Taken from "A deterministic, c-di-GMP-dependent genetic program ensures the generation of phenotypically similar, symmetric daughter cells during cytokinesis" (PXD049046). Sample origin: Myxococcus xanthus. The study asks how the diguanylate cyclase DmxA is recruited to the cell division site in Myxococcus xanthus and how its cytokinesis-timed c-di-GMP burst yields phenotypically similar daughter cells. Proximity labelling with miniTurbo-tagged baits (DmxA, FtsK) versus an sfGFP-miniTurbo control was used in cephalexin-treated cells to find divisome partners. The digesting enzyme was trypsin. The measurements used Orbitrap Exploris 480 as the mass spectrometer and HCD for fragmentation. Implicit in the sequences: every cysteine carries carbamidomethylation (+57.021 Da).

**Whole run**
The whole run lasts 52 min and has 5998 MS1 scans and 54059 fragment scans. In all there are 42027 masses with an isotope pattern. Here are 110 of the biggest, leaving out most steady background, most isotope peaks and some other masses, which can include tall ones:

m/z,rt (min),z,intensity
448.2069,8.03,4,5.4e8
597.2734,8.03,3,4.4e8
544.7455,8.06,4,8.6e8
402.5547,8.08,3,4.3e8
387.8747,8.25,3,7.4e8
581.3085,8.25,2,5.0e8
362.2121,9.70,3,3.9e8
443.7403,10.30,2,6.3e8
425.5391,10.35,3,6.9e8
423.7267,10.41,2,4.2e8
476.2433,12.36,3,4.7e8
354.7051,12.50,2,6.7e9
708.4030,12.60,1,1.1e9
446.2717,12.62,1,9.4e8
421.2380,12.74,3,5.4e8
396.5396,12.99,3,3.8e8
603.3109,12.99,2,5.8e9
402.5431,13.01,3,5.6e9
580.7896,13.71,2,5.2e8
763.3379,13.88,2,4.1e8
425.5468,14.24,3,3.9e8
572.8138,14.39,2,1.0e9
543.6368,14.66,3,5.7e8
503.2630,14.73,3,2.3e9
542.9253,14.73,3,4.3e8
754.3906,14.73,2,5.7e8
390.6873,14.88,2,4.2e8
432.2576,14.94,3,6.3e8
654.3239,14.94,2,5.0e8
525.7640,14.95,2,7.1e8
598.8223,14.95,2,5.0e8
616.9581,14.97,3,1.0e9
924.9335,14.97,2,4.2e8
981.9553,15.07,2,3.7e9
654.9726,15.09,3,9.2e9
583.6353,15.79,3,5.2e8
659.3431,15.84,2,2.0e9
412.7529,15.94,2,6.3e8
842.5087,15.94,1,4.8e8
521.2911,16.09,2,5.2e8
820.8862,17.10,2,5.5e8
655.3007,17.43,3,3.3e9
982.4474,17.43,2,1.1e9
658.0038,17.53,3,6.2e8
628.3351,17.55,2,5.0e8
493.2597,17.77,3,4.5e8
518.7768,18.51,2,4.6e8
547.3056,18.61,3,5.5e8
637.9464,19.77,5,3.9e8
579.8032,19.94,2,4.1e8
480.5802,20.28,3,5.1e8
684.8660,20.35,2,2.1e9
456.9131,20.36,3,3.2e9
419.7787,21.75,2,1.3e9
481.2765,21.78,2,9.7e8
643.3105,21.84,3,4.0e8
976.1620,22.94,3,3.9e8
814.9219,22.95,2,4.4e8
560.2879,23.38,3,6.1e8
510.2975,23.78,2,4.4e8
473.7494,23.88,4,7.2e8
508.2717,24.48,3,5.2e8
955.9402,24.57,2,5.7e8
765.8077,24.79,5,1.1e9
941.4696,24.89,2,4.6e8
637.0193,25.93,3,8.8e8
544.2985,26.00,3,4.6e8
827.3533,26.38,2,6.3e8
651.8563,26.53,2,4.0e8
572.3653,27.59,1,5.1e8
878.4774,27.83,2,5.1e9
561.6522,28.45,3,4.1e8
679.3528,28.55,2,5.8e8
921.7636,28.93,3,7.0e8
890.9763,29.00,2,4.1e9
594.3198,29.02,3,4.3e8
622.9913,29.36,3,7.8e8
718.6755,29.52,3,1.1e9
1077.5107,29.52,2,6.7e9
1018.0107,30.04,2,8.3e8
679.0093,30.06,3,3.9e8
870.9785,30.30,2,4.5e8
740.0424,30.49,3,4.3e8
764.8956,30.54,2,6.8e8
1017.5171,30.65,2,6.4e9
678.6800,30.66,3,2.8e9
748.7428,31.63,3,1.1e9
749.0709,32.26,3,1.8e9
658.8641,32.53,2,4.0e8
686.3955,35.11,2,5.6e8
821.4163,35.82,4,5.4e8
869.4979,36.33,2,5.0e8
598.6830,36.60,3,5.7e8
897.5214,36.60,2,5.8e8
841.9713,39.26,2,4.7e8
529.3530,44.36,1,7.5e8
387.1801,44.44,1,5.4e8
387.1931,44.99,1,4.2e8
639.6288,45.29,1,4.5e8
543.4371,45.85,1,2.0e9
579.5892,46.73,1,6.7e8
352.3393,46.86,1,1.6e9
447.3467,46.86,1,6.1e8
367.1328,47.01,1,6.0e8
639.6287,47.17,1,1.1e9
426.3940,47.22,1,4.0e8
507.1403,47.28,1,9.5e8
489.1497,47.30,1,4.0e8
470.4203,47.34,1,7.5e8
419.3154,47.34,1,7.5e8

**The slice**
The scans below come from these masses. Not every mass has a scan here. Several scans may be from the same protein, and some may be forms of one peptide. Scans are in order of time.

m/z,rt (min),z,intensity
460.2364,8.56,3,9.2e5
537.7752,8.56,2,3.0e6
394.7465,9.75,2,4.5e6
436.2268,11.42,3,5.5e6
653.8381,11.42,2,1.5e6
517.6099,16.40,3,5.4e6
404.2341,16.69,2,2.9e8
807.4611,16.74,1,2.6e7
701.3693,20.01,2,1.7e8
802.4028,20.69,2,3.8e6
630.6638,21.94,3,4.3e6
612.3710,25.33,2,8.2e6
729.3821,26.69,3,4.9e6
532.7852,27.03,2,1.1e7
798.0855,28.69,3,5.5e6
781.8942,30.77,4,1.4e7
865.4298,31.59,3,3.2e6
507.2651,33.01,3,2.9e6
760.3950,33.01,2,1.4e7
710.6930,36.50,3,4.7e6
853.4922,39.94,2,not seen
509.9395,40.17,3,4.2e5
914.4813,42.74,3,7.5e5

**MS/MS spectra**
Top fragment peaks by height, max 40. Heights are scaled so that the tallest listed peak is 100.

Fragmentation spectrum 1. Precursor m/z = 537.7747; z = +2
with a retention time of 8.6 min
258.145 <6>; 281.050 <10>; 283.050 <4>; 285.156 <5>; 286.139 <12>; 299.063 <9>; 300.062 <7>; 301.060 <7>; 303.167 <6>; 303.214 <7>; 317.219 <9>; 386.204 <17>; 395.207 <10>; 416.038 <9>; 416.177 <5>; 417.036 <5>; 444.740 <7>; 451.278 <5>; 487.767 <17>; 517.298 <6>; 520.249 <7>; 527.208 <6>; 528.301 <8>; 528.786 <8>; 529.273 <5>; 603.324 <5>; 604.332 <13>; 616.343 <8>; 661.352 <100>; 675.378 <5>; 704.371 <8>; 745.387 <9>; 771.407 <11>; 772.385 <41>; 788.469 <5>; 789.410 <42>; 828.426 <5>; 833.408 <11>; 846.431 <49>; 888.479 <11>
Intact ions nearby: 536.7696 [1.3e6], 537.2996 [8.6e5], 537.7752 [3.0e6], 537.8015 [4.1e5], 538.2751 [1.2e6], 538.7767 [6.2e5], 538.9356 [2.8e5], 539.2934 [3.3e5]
Peak annotations: [(317.219, "y3"), (517.298, "y5"), (604.332, "y6"), (661.352, "y7"), (789.410, "y8"), (395.207, "y8(2+)"), (888.479, "y9"), (444.740, "y9(2+)"), (286.139, "b3"), (771.407, "y8-18"), (772.385, "y8-17"), (386.204, "y8-18(2+)"), (258.145, "a3"), (285.156, "int VQG")]
Candidate: ADVQGSAEAVK
Conf.: secure, 99%
Source protein: Translation initiation factor IF-2 (infB, Q1DAM6)

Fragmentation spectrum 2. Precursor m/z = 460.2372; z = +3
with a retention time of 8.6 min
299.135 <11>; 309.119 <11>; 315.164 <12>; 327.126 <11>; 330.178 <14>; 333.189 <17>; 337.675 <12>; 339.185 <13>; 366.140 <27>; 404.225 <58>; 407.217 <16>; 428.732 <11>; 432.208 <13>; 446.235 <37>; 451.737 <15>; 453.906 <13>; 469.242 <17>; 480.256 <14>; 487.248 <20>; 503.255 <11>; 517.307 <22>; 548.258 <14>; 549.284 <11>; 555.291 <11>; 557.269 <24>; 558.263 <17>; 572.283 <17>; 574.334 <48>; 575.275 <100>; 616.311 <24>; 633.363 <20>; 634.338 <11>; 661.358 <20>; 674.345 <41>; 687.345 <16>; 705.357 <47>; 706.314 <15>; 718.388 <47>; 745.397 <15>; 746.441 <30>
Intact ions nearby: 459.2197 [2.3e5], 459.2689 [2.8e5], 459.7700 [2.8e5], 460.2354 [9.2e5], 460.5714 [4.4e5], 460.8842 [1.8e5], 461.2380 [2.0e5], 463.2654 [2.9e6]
Peak annotations: [(446.235, "y4"), (575.275, "y5"), (674.345, "y6"), (337.675, "y6(2+)"), (745.397, "y7"), (616.311, "y12(2+)"), (705.357, "b7"), (315.164, "y3-17"), (557.269, "y5-18"), (330.178, "b3-17"), (687.345, "b7-18"), (572.283, "b11-18(2+)")]
Candidate: FAKEGTAVENNAK
Conf.: probable, 90%
Source protein: Biotin/lipoic acid binding domain protein (MXAN_1110, Q1DDA3)

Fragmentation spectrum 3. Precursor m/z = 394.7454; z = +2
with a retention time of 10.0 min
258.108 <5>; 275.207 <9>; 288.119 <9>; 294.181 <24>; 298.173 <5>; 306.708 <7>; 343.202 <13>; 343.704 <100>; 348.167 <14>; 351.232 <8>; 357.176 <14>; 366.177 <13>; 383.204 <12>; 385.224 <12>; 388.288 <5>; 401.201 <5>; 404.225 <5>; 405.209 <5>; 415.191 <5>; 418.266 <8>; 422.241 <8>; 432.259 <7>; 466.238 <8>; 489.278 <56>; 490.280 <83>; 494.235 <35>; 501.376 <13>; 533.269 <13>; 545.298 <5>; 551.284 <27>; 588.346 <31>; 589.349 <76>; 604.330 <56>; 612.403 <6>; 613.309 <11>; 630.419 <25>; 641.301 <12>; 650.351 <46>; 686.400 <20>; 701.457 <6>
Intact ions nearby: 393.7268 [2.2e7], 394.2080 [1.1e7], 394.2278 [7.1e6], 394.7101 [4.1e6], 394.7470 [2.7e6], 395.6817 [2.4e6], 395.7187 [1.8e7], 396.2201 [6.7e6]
Peak annotations: [(275.207, "y2"), (388.288, "y3"), (501.376, "y4"), (630.419, "y5"), (701.457, "y6"), (351.232, "y6(2+)"), (288.119, "b3"), (401.201, "b4"), (612.403, "y5-18"), (306.708, "y5-18(2+)")]
Candidate: SAELIKK
Conf.: probable, 90%
Source protein: Translation initiation factor IF-2 (infB, Q1DAM6)

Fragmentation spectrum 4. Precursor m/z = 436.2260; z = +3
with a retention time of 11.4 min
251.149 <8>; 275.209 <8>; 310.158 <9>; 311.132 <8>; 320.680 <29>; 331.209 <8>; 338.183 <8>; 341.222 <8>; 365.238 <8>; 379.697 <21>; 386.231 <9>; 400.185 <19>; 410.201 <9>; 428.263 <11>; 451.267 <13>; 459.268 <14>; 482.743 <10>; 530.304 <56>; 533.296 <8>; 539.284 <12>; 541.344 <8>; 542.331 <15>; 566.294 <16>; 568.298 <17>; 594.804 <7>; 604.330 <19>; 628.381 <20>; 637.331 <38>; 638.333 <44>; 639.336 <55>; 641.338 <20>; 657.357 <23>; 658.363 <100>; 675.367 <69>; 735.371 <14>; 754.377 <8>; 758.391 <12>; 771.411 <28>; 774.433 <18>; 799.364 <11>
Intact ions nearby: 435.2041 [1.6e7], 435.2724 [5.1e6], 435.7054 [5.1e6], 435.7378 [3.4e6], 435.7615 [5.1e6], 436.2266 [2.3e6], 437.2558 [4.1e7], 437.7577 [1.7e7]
Peak annotations: [(275.209, "y2"), (533.296, "y4"), (604.330, "y5"), (735.371, "y6"), (482.743, "y8(2+)"), (539.284, "y9(2+)"), (594.804, "y10-17(2+)")]
Candidate: TQITQMAEEKK
Conf.: probable, 90%
Source protein: Translation initiation factor IF-2 (infB, Q1DAM6)

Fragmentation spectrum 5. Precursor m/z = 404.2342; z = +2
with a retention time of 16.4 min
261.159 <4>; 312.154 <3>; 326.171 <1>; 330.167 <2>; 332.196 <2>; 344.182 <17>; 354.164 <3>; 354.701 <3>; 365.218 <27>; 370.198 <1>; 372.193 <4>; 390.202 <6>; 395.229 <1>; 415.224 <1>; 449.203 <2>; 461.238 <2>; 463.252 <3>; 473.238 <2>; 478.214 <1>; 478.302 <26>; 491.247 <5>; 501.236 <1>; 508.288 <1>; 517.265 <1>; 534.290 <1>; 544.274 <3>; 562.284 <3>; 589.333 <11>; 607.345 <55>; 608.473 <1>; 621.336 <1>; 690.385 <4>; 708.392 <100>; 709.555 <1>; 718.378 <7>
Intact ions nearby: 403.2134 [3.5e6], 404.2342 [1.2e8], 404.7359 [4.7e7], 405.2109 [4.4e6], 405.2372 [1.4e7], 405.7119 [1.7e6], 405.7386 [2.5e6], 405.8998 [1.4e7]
Peak annotations: [(365.218, "y3"), (478.302, "y4"), (607.345, "y5"), (708.392, "y6"), (354.701, "y6(2+)"), (330.167, "b3"), (589.333, "y5-18"), (690.385, "y6-18"), (312.154, "b3-18"), (395.229, "precursor-18(2+)"), (261.159, "int LF"), (326.171, "int TEL-18"), (332.196, "int LFA"), (344.182, "int TEL"), (372.193, "int ELF-18"), (390.202, "int ELF"), (461.238, "int ELFA"), (491.247, "int TELF")]
Candidate: VTELFAK
Conf.: secure, 98%
Source protein: Biotin/lipoic acid binding domain protein (MXAN_1110, Q1DDA3)

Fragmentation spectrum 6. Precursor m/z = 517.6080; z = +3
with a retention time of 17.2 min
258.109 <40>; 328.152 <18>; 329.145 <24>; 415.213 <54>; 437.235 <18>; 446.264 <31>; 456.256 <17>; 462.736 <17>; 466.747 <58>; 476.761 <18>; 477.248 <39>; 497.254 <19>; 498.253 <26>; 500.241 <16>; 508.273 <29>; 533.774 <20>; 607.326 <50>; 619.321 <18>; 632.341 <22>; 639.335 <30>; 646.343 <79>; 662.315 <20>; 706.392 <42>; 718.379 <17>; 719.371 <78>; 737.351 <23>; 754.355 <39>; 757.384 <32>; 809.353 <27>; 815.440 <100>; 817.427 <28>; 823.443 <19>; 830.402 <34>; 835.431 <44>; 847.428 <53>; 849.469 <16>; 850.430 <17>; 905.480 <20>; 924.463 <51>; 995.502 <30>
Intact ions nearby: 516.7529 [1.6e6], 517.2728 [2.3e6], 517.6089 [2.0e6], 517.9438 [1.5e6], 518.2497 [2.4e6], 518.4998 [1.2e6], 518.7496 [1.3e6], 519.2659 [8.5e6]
Peak annotations: [(456.256, "y4"), (619.321, "y5"), (718.379, "y6"), (815.440, "y7"), (476.761, "y8(2+)"), (646.343, "y11(2+)"), (466.747, "b8(2+)"), (477.248, "int PEIH")]
Candidate: MKPEIHPVYPPSR
Conf.: probable, 95%
Source protein: Large ribosomal subunit protein bL31 (rpmE, Q1D230)
Probably co-isolated: IIADAAAGLDAAHNAR (3+, m/z 517.27): y4 497.254, y6 639.335, y7 754.355, y9 924.463, y10 995.502

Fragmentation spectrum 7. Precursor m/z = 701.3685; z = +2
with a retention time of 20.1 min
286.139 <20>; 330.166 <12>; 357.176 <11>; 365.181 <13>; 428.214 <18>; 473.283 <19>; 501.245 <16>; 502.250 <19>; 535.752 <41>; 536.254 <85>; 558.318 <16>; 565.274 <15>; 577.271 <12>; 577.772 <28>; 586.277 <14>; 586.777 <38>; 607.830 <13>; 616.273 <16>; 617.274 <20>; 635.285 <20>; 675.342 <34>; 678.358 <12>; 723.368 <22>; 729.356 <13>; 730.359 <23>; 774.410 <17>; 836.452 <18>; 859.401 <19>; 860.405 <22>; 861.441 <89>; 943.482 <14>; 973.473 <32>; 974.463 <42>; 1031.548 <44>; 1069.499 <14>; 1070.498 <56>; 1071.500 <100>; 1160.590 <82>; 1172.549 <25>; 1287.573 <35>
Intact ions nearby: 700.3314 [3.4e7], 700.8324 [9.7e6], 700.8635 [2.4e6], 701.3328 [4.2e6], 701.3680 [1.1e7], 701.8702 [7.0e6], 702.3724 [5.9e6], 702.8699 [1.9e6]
Peak annotations: [(473.283, "y4"), (675.342, "y6"), (774.410, "y7"), (861.441, "y8"), (1031.548, "y10"), (1160.590, "y11"), (428.214, "b4"), (286.139, "int DLG")]
Candidate: LQEGISVSDLGQR
Conf.: secure, 99%
Source protein: Translation initiation factor IF-2 (infB, Q1DAM6)
Probably co-isolated: IDTPNELDYYR (2+, m/z 699.83): b3 330.166, y3 501.245, y4 616.273, y5 729.356, y8 1069.499

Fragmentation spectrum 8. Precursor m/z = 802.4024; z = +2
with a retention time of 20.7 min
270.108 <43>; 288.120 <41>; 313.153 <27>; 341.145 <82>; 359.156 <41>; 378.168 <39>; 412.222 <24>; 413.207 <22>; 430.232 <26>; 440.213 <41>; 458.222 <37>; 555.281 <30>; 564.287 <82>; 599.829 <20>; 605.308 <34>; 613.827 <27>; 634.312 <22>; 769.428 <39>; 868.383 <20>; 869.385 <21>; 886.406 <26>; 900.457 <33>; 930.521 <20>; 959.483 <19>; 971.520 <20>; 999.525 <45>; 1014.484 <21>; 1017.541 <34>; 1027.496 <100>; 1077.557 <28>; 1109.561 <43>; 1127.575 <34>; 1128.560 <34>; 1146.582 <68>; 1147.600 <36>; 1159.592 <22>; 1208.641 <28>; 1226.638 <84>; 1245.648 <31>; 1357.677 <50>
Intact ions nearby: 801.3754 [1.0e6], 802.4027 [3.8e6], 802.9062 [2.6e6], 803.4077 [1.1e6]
Peak annotations: [(378.168, "y3"), (1017.541, "y9"), (1146.582, "y10"), (1245.648, "y11"), (288.120, "b3"), (359.156, "b4"), (458.222, "b5"), (1014.484, "b10"), (1127.575, "b11"), (564.287, "b11(2+)"), (1226.638, "b12"), (613.827, "b12(2+)"), (1357.677, "b13"), (999.525, "y9-18"), (1128.560, "y10-18"), (270.108, "b3-18"), (341.145, "b4-18"), (440.213, "b5-18"), (868.383, "b9-18"), (1109.561, "b11-18"), (555.281, "b11-18(2+)"), (605.308, "b12-17(2+)"), (430.232, "a5"), (869.385, "b9-18 13C")]
Candidate: EGTAVENNAKLVMVE
Conf.: secure, 99%
Source protein: Biotin/lipoic acid binding domain protein (MXAN_1110, Q1DDA3)

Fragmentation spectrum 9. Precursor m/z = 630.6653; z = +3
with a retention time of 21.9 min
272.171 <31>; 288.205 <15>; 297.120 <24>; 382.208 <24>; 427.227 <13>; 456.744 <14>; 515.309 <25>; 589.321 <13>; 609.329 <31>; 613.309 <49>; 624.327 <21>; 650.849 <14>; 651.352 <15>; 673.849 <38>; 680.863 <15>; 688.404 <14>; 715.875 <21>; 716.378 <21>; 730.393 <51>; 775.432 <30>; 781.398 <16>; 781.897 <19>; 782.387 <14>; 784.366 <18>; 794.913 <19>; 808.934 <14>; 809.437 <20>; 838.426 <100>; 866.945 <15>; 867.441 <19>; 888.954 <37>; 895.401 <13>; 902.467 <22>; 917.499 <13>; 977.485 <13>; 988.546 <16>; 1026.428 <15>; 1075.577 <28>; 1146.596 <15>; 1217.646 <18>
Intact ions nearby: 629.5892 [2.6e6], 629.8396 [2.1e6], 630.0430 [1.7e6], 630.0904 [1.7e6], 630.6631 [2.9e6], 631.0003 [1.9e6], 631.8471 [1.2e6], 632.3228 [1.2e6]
Peak annotations: [(288.205, "y2"), (917.499, "y8"), (988.546, "y9"), (1075.577, "y10"), (1217.646, "y12"), (609.329, "y12(2+)"), (673.849, "y13(2+)"), (730.393, "y14(2+)"), (794.913, "y15(2+)"), (838.426, "y16(2+)"), (888.954, "y17(2+)")]
Candidate: LTSELEAASAEKDSLGLR
Conf.: secure, 99%
Source protein: Uncharacterized protein (MXAN_1142, Q1DD71)

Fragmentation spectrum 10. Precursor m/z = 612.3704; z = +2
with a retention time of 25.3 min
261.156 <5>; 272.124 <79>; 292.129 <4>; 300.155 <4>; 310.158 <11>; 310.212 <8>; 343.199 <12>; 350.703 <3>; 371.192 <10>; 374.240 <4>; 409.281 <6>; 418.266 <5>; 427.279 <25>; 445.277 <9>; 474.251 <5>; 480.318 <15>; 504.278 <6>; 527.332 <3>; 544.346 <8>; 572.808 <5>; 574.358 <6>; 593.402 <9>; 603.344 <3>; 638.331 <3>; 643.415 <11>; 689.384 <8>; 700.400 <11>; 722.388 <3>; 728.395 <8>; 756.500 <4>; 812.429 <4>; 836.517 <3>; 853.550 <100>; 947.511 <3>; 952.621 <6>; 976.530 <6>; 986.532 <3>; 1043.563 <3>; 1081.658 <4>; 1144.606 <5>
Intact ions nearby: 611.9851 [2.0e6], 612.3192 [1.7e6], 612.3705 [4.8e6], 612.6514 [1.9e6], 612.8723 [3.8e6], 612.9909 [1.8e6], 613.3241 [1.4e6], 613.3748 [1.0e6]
Peak annotations: [(261.156, "y2"), (374.240, "y3"), (445.277, "y4"), (544.346, "y5"), (643.415, "y6"), (756.500, "y7"), (853.550, "y8"), (427.279, "y8(2+)"), (952.621, "y9"), (1081.658, "y10"), (272.124, "b3"), (371.192, "b4"), (836.517, "y8-17"), (343.199, "a4"), (300.155, "int AEV"), (310.212, "int VPI"), (409.281, "int VPIV"), (480.318, "int PIVVA"), (593.402, "int PIVVAI")]
Candidate: AAEVPIVVAINK
Conf.: secure, 99%
Source protein: Translation initiation factor IF-2 (infB, Q1DAM6)

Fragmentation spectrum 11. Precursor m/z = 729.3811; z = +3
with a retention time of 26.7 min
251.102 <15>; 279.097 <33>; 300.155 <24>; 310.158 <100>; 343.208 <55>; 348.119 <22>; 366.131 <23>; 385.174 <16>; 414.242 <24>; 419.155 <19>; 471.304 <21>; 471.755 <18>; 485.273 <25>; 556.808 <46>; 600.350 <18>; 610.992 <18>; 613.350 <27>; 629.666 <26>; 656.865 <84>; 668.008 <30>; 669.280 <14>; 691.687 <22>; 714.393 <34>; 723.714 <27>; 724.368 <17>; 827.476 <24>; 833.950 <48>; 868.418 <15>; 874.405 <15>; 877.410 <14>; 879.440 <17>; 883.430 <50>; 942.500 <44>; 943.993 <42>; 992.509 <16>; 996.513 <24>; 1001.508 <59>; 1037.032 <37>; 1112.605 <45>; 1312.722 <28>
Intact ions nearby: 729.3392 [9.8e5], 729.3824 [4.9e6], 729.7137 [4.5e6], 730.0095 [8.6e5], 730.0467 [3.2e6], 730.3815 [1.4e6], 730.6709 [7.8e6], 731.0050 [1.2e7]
Peak annotations: none made
Candidate: no confident match

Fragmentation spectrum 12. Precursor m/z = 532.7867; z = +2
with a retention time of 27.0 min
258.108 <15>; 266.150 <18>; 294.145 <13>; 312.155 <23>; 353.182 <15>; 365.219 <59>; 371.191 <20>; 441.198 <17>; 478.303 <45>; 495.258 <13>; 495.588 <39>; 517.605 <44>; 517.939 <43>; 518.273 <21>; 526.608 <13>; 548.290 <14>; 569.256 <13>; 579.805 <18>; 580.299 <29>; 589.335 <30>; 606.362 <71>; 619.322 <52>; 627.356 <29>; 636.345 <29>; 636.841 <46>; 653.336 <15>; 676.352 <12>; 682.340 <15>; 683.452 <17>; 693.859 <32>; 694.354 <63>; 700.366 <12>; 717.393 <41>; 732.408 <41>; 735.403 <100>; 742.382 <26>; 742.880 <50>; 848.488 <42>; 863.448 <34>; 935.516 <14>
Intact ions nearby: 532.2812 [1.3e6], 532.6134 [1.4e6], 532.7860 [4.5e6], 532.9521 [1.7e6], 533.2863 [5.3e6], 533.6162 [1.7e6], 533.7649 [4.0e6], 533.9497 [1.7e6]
Peak annotations: [(365.219, "y3"), (478.303, "y4"), (606.362, "y5"), (735.403, "y6"), (848.488, "y7"), (935.516, "y8"), (589.335, "y5-17"), (717.393, "y6-18"), (312.155, "b3-18"), (441.198, "b4-18"), (569.256, "b5-18"), (682.340, "b6-18"), (353.182, "int LEQ-18"), (371.191, "int LEQ")]
Candidate: ESLEQLFAK
Conf.: secure, 99%
Source protein: Translation initiation factor IF-2 (infB, Q1DAM6)

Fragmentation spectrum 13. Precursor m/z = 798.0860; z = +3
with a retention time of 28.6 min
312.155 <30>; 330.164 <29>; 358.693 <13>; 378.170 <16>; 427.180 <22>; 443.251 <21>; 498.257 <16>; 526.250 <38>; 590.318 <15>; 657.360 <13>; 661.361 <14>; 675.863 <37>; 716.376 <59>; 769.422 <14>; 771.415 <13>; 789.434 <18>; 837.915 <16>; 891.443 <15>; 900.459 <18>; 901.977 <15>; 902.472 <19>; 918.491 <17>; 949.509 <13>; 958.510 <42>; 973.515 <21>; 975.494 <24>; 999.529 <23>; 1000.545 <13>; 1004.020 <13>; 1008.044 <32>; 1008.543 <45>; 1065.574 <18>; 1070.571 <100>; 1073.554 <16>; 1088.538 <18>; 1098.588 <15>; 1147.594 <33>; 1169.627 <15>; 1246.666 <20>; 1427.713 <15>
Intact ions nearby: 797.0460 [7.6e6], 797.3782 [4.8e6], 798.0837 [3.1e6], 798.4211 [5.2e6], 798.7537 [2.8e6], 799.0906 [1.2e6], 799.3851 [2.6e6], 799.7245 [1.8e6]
Against scan 8, this peptide measures about 788.45 Da heavier. Shared peaks include scan 8's y3. Moved by the same mass, divided by the ion's charge: that scan's b4 to 1147.594 (b11 here), b5 to 1246.666 (b12 here), b11(2+) to 958.510 (b18(2+) here), b12(2+) to 1008.044 (b19(2+) here).
Peak annotations: [(378.170, "y3"), (975.494, "y18(2+)"), (330.164, "b3"), (443.251, "b4"), (590.318, "b5"), (661.361, "b6"), (918.491, "b8"), (1147.594, "b11"), (1246.666, "b12"), (837.915, "b16(2+)"), (901.977, "b17(2+)"), (958.510, "b18(2+)"), (1008.044, "b19(2+)"), (1073.554, "b20(2+)"), (999.529, "y9-18"), (312.155, "b3-18"), (949.509, "b18-18(2+)"), (902.472, "b17(2+) 13C"), (1008.543, "b19(2+) 13C")]
Candidate: VTELFAKEGTAVENNAKLVMVE
Conf.: secure, 99%
Source protein: Biotin/lipoic acid binding domain protein (MXAN_1110, Q1DDA3)

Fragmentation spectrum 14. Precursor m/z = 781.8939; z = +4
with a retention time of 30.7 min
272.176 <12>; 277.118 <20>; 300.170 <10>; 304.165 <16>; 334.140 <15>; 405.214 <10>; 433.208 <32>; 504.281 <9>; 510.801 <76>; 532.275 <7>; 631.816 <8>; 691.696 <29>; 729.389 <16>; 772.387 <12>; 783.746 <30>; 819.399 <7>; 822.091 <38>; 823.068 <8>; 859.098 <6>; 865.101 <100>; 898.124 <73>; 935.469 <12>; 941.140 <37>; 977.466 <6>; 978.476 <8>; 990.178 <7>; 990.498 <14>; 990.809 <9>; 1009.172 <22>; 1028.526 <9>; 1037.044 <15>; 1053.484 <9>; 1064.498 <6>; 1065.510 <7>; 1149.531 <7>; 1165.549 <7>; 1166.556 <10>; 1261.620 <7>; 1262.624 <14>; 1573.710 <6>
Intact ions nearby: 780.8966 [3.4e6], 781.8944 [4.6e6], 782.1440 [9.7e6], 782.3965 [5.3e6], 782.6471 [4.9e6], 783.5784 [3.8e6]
Peak annotations: [(510.801, "y9(2+)"), (1037.044, "y18(2+)"), (691.696, "y18(3+)"), (729.389, "y19(3+)"), (783.746, "y20(3+)"), (822.091, "y21(3+)"), (865.101, "y22(3+)"), (898.124, "y23(3+)"), (941.140, "y24(3+)"), (1009.172, "y26(3+)"), (304.165, "b3"), (433.208, "b4"), (532.275, "b5"), (1028.526, "y18-17(2+)"), (405.214, "a4"), (504.281, "a5"), (277.118, "int FE"), (334.140, "int GFE")]
Candidate: VGFEVEDYLPEVETRPEDERPRPPVVA
Conf.: probable, 90%
Source protein: Translation initiation factor IF-2 (infB, Q1DAM6)

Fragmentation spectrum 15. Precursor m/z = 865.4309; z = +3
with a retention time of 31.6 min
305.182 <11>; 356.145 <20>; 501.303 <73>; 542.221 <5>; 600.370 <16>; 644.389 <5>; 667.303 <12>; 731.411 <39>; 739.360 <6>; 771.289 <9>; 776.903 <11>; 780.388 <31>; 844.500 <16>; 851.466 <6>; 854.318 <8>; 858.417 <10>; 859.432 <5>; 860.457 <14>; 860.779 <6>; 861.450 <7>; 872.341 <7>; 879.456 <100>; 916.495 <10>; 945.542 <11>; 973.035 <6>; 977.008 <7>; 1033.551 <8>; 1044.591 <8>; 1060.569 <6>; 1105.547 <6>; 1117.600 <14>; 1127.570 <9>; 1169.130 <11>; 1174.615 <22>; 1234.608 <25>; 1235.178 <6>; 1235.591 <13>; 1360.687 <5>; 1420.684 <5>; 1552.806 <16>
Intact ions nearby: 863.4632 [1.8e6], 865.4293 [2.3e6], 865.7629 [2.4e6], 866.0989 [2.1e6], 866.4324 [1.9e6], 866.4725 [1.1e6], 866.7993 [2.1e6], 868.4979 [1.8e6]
Peak annotations: [(305.182, "y3"), (501.303, "y5"), (600.370, "y6"), (731.411, "y7"), (844.500, "y8"), (945.542, "y9"), (1060.569, "y10"), (1117.600, "y11"), (1174.615, "y12"), (1360.687, "y13"), (858.417, "y16(2+)"), (667.303, "b6"), (780.388, "b7"), (879.456, "b8"), (1105.547, "b10"), (1234.608, "b11"), (1420.684, "b12"), (739.360, "b13(2+)"), (861.450, "b8-18"), (851.466, "a8"), (859.432, "precursor-18(3+)"), (356.145, "int PEE"), (542.221, "int PEEW")]
Candidate: DLATHELVPEEWGGDTIMVPVSAK
Conf.: secure, 99%
Source protein: Translation initiation factor IF-2 (infB, Q1DAM6)
Probably co-isolated: KMSALLGNTKPGASLSFQLYQDVK (3+, m/z 866.13): b9 916.495, b10 1044.591, y9 1127.570, y14 1552.806

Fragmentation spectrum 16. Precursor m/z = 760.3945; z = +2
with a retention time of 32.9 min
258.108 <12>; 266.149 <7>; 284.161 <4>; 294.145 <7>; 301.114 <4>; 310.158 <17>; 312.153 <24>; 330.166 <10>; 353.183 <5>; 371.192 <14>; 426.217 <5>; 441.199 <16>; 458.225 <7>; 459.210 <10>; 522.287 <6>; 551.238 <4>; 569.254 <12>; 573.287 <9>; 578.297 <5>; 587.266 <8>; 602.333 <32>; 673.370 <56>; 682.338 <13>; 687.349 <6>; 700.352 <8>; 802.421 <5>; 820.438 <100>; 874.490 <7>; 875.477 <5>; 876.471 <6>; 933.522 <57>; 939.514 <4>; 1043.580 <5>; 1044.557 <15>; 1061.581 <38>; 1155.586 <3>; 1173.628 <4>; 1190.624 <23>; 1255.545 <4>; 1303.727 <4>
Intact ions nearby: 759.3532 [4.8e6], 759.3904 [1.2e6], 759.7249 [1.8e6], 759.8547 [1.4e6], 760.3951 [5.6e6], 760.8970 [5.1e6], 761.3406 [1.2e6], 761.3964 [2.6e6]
Relative to scan 12, this peptide measures about 455.22 Da heavier. Moved by the same mass: scan 12's y3 to 820.438 (y5 here), y4 to 933.522 (y6 here), y5 to 1061.581 (y7 here), y6 to 1190.624 (y8 here).
Peak annotations: [(602.333, "y3"), (673.370, "y4"), (820.438, "y5"), (933.522, "y6"), (1061.581, "y7"), (1190.624, "y8"), (330.166, "b3"), (459.210, "b4"), (587.266, "b5"), (700.352, "b6"), (687.349, "b10(2+)"), (802.421, "y5-18"), (1043.580, "y7-18"), (1044.557, "y7-17"), (522.287, "y7-18(2+)"), (312.153, "b3-18"), (441.199, "b4-18"), (569.254, "b5-18"), (682.338, "b6-18"), (258.108, "int EQ"), (353.183, "int LEQ-18"), (371.192, "int LEQ"), (426.217, "int AK[+226.0776]"), (458.225, "int SLEQ"), (573.287, "int FAK[+226.0776]")]
Candidate: ESLEQLFAK[+226.0776]TK
Conf.: probable, 90%
Source protein: Translation initiation factor IF-2 (infB, Q1DAM6)

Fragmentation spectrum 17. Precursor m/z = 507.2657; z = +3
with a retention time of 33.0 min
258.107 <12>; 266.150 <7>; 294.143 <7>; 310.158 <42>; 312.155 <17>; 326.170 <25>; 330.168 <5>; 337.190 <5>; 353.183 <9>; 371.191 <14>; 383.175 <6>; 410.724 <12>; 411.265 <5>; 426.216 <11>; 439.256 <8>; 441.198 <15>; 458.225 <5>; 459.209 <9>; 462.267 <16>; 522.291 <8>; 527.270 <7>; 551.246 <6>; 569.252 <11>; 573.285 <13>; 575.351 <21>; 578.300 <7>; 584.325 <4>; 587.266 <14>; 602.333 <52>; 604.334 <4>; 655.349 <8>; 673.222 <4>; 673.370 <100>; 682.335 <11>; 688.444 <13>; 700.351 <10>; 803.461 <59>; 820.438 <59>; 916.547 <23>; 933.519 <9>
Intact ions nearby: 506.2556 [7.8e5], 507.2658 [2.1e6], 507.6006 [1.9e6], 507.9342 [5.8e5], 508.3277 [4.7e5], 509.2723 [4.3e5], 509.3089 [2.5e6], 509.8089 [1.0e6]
The same neutral mass as scan 16, in a different charge state and at about the same time. Shared peaks include that scan's b3, b4, b5, b6, y3, y4, y5 and y6.
Peak annotations: [(602.333, "y3"), (673.370, "y4"), (337.190, "y4(2+)"), (820.438, "y5"), (410.724, "y5(2+)"), (933.519, "y6"), (330.168, "b3"), (459.209, "b4"), (587.266, "b5"), (700.351, "b6"), (584.325, "y3-18"), (522.291, "y7-18(2+)"), (312.155, "b3-18"), (441.198, "b4-18"), (569.252, "b5-18"), (682.335, "b6-18"), (258.107, "int EQ"), (353.183, "int LEQ-18"), (371.191, "int LEQ"), (426.216, "int AK[+226.0776]"), (458.225, "int SLEQ"), (573.285, "int FAK[+226.0776]")]
Candidate: ESLEQLFAK[+226.0776]TK
Conf.: probable, 90%
Source protein: Translation initiation factor IF-2 (infB, Q1DAM6)

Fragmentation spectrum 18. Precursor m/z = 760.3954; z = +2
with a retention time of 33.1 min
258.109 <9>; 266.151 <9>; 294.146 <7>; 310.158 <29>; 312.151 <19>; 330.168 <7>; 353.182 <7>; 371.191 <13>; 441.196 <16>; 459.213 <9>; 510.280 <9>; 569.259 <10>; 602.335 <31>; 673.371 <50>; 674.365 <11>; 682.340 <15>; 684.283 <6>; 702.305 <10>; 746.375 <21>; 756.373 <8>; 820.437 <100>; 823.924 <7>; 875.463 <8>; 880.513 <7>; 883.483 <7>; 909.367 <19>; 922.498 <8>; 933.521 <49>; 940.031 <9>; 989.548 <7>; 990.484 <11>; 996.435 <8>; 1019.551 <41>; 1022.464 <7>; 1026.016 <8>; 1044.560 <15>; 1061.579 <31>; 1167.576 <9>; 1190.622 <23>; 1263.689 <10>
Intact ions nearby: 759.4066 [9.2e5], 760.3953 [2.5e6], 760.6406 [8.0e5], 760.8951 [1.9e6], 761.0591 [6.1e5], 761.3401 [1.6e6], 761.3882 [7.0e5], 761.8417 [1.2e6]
Same neutral mass as scan 17, at another charge and at about the same time. Shared peaks include that scan's b3, b4, y3, y4, y5 and y6.
Peak annotations: [(602.335, "y3"), (673.371, "y4"), (820.437, "y5"), (933.521, "y6"), (1061.579, "y7"), (1190.622, "y8"), (330.168, "b3"), (459.213, "b4"), (1044.560, "y7-17"), (312.151, "b3-18"), (441.196, "b4-18"), (569.259, "b5-18"), (682.340, "b6-18"), (258.109, "int EQ"), (353.182, "int LEQ-18"), (371.191, "int LEQ")]
Candidate: ESLEQLFAK[+226.0776]TK
Conf.: probable, 90%
Source protein: Translation initiation factor IF-2 (infB, Q1DAM6)

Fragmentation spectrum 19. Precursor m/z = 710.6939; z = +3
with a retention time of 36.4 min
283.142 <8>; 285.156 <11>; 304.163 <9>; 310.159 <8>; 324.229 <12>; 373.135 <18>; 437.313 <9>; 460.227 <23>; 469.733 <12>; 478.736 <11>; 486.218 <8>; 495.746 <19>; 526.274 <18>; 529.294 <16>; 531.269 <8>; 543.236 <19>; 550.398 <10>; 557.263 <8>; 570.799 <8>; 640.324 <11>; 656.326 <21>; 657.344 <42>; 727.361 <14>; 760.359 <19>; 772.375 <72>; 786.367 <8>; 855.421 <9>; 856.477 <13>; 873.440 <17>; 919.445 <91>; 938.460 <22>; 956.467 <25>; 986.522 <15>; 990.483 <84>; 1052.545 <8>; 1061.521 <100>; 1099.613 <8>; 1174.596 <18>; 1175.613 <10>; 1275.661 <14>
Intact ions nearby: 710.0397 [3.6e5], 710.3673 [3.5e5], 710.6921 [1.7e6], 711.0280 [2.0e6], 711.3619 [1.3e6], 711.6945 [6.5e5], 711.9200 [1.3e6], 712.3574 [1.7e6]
Peak annotations: [(919.445, "y9"), (460.227, "y9(2+)"), (990.483, "y10"), (495.746, "y10(2+)"), (1061.521, "y11"), (531.269, "y11(2+)"), (570.799, "b10(2+)"), (526.274, "b9-18(2+)"), (373.135, "int EDAG")]
Candidate: GERIEARWAAALSATEDAGR
Conf.: uncertain, 60%
Other candidates: other (uncertain, 40%)
Source protein: SNF2/helicase domain protein (MXAN_7274, Q1CW36), if the peptide is right

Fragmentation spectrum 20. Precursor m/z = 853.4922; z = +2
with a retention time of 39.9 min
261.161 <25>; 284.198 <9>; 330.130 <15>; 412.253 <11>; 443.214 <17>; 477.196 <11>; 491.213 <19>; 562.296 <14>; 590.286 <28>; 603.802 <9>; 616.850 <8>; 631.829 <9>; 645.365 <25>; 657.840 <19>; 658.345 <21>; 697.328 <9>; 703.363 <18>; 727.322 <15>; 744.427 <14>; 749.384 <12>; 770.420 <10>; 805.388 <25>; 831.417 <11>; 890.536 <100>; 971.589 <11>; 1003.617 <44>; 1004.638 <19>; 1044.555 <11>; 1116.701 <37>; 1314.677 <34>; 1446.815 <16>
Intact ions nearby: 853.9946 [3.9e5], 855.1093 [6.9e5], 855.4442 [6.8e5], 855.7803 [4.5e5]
Peak annotations: [(890.536, "y8"), (1003.617, "y9"), (1116.701, "y10"), (261.161, "b2"), (491.213, "b4"), (590.286, "b5"), (703.363, "b6"), (330.130, "int DDV"), (443.214, "int IDDV")]
Candidate: FIDDVLIPTSFVLVK
Conf.: probable, 90%
Source protein: Uncharacterized protein (MXAN_2413, Q1D9P0)

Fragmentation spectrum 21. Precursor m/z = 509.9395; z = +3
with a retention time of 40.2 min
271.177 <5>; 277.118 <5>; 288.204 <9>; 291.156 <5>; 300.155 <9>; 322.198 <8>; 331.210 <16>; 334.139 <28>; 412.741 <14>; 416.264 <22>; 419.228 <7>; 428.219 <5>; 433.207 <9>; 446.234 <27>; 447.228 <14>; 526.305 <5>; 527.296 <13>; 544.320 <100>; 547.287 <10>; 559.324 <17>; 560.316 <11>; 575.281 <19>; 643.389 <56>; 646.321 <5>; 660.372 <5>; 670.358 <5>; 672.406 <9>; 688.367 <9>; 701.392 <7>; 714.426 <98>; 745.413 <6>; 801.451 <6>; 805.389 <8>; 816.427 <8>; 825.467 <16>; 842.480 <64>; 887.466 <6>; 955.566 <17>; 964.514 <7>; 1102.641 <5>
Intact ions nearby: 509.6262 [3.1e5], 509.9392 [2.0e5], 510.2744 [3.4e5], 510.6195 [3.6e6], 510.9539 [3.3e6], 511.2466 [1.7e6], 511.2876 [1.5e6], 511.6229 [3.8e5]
Peak annotations: [(331.210, "y3"), (446.234, "y4"), (559.324, "y5"), (672.406, "y6"), (801.451, "y7"), (964.514, "y8"), (433.207, "b4-18")]
Candidate: SYSIIYELIDGVR
Conf.: probable, 90%
Source protein: Translation initiation factor IF-2 (infB, Q1DAM6)

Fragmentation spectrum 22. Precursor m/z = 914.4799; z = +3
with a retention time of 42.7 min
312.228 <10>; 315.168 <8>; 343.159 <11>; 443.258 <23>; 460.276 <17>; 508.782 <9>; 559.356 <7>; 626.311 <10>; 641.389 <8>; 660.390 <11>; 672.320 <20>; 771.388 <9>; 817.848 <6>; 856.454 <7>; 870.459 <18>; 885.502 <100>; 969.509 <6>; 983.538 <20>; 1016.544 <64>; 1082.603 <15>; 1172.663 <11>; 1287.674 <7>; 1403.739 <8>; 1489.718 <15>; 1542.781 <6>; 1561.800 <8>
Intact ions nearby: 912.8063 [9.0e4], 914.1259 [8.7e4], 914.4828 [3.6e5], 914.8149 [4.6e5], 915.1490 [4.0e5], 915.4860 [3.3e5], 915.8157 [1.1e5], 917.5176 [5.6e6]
Peak annotations: [(460.276, "y4"), (559.356, "y5"), (660.390, "y6"), (885.502, "y8"), (443.258, "y8(2+)"), (1016.544, "y9"), (508.782, "y9(2+)"), (1287.674, "y12"), (1489.718, "y14"), (343.159, "b4"), (672.320, "b7"), (771.388, "b8"), (870.459, "b9"), (983.538, "b10"), (1082.603, "b11"), (315.168, "a4"), (312.228, "int IVV"), (626.311, "int PQTVEA")]
Candidate: GADVTDIVVLVVASDDGVMPQTVEAIK
Conf.: secure, 99%
Source protein: Translation initiation factor IF-2 (infB, Q1DAM6)

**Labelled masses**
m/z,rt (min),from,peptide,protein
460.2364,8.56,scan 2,FAKEGTAVENNAK,Biotin/lipoic acid binding domain protein (Q1DDA3)
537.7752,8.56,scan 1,ADVQGSAEAVK,infB
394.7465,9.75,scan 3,SAELIKK,infB
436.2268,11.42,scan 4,TQITQMAEEKK,infB
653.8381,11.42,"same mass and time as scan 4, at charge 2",TQITQMAEEKK,infB
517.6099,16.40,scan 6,MKPEIHPVYPPSR,rpmE
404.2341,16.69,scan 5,VTELFAK,Biotin/lipoic acid binding domain protein (Q1DDA3)
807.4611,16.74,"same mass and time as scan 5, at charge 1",VTELFAK,Biotin/lipoic acid binding domain protein (Q1DDA3)
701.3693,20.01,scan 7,LQEGISVSDLGQR,infB
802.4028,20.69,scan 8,EGTAVENNAKLVMVE,Biotin/lipoic acid binding domain protein (Q1DDA3)
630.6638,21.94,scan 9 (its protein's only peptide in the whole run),LTSELEAASAEKDSLGLR,Uncharacterized protein (Q1DD71) (rests on one peptide)
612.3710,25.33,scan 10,AAEVPIVVAINK,infB
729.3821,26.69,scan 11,unknown,-
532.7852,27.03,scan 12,ESLEQLFAK,infB
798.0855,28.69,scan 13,VTELFAKEGTAVENNAKLVMVE,Biotin/lipoic acid binding domain protein (Q1DDA3)
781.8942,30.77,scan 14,VGFEVEDYLPEVETRPEDERPRPPVVA,infB
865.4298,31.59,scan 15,DLATHELVPEEWGGDTIMVPVSAK,infB
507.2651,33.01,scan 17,ESLEQLFAK[+226.0776]TK,infB
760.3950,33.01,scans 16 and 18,ESLEQLFAK[+226.0776]TK,infB
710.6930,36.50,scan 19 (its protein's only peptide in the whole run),GERIEARWAAALSATEDAGR (uncertain),"SNF2/helicase domain protein (Q1CW36), if the peptide is right (rests on one peptide)"
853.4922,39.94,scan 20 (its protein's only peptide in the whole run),FIDDVLIPTSFVLVK,Uncharacterized protein (Q1D9P0) (rests on one peptide)
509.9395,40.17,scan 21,SYSIIYELIDGVR,infB
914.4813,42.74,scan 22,GADVTDIVVLVVASDDGVMPQTVEAIK,infB

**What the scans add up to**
- Scans 1, 3, 4, 7, 10, 12, 14, 15, 16, 17, 18, 21 and 22: 11 peptides of Translation initiation factor IF-2 (infB, Q1DAM6). These scans cover residues 480-490, 494-506, 511-517, 550-576, 639-665, 669-680, 694-717, 853-863, 877-887 and 949-961 of its 1072 residues.
- Scans 2, 5, 8 and 13: 4 peptides of Biotin/lipoic acid binding domain protein (MXAN_1110, Q1DDA3). These scans cover residues 148-169 of its 169 residues.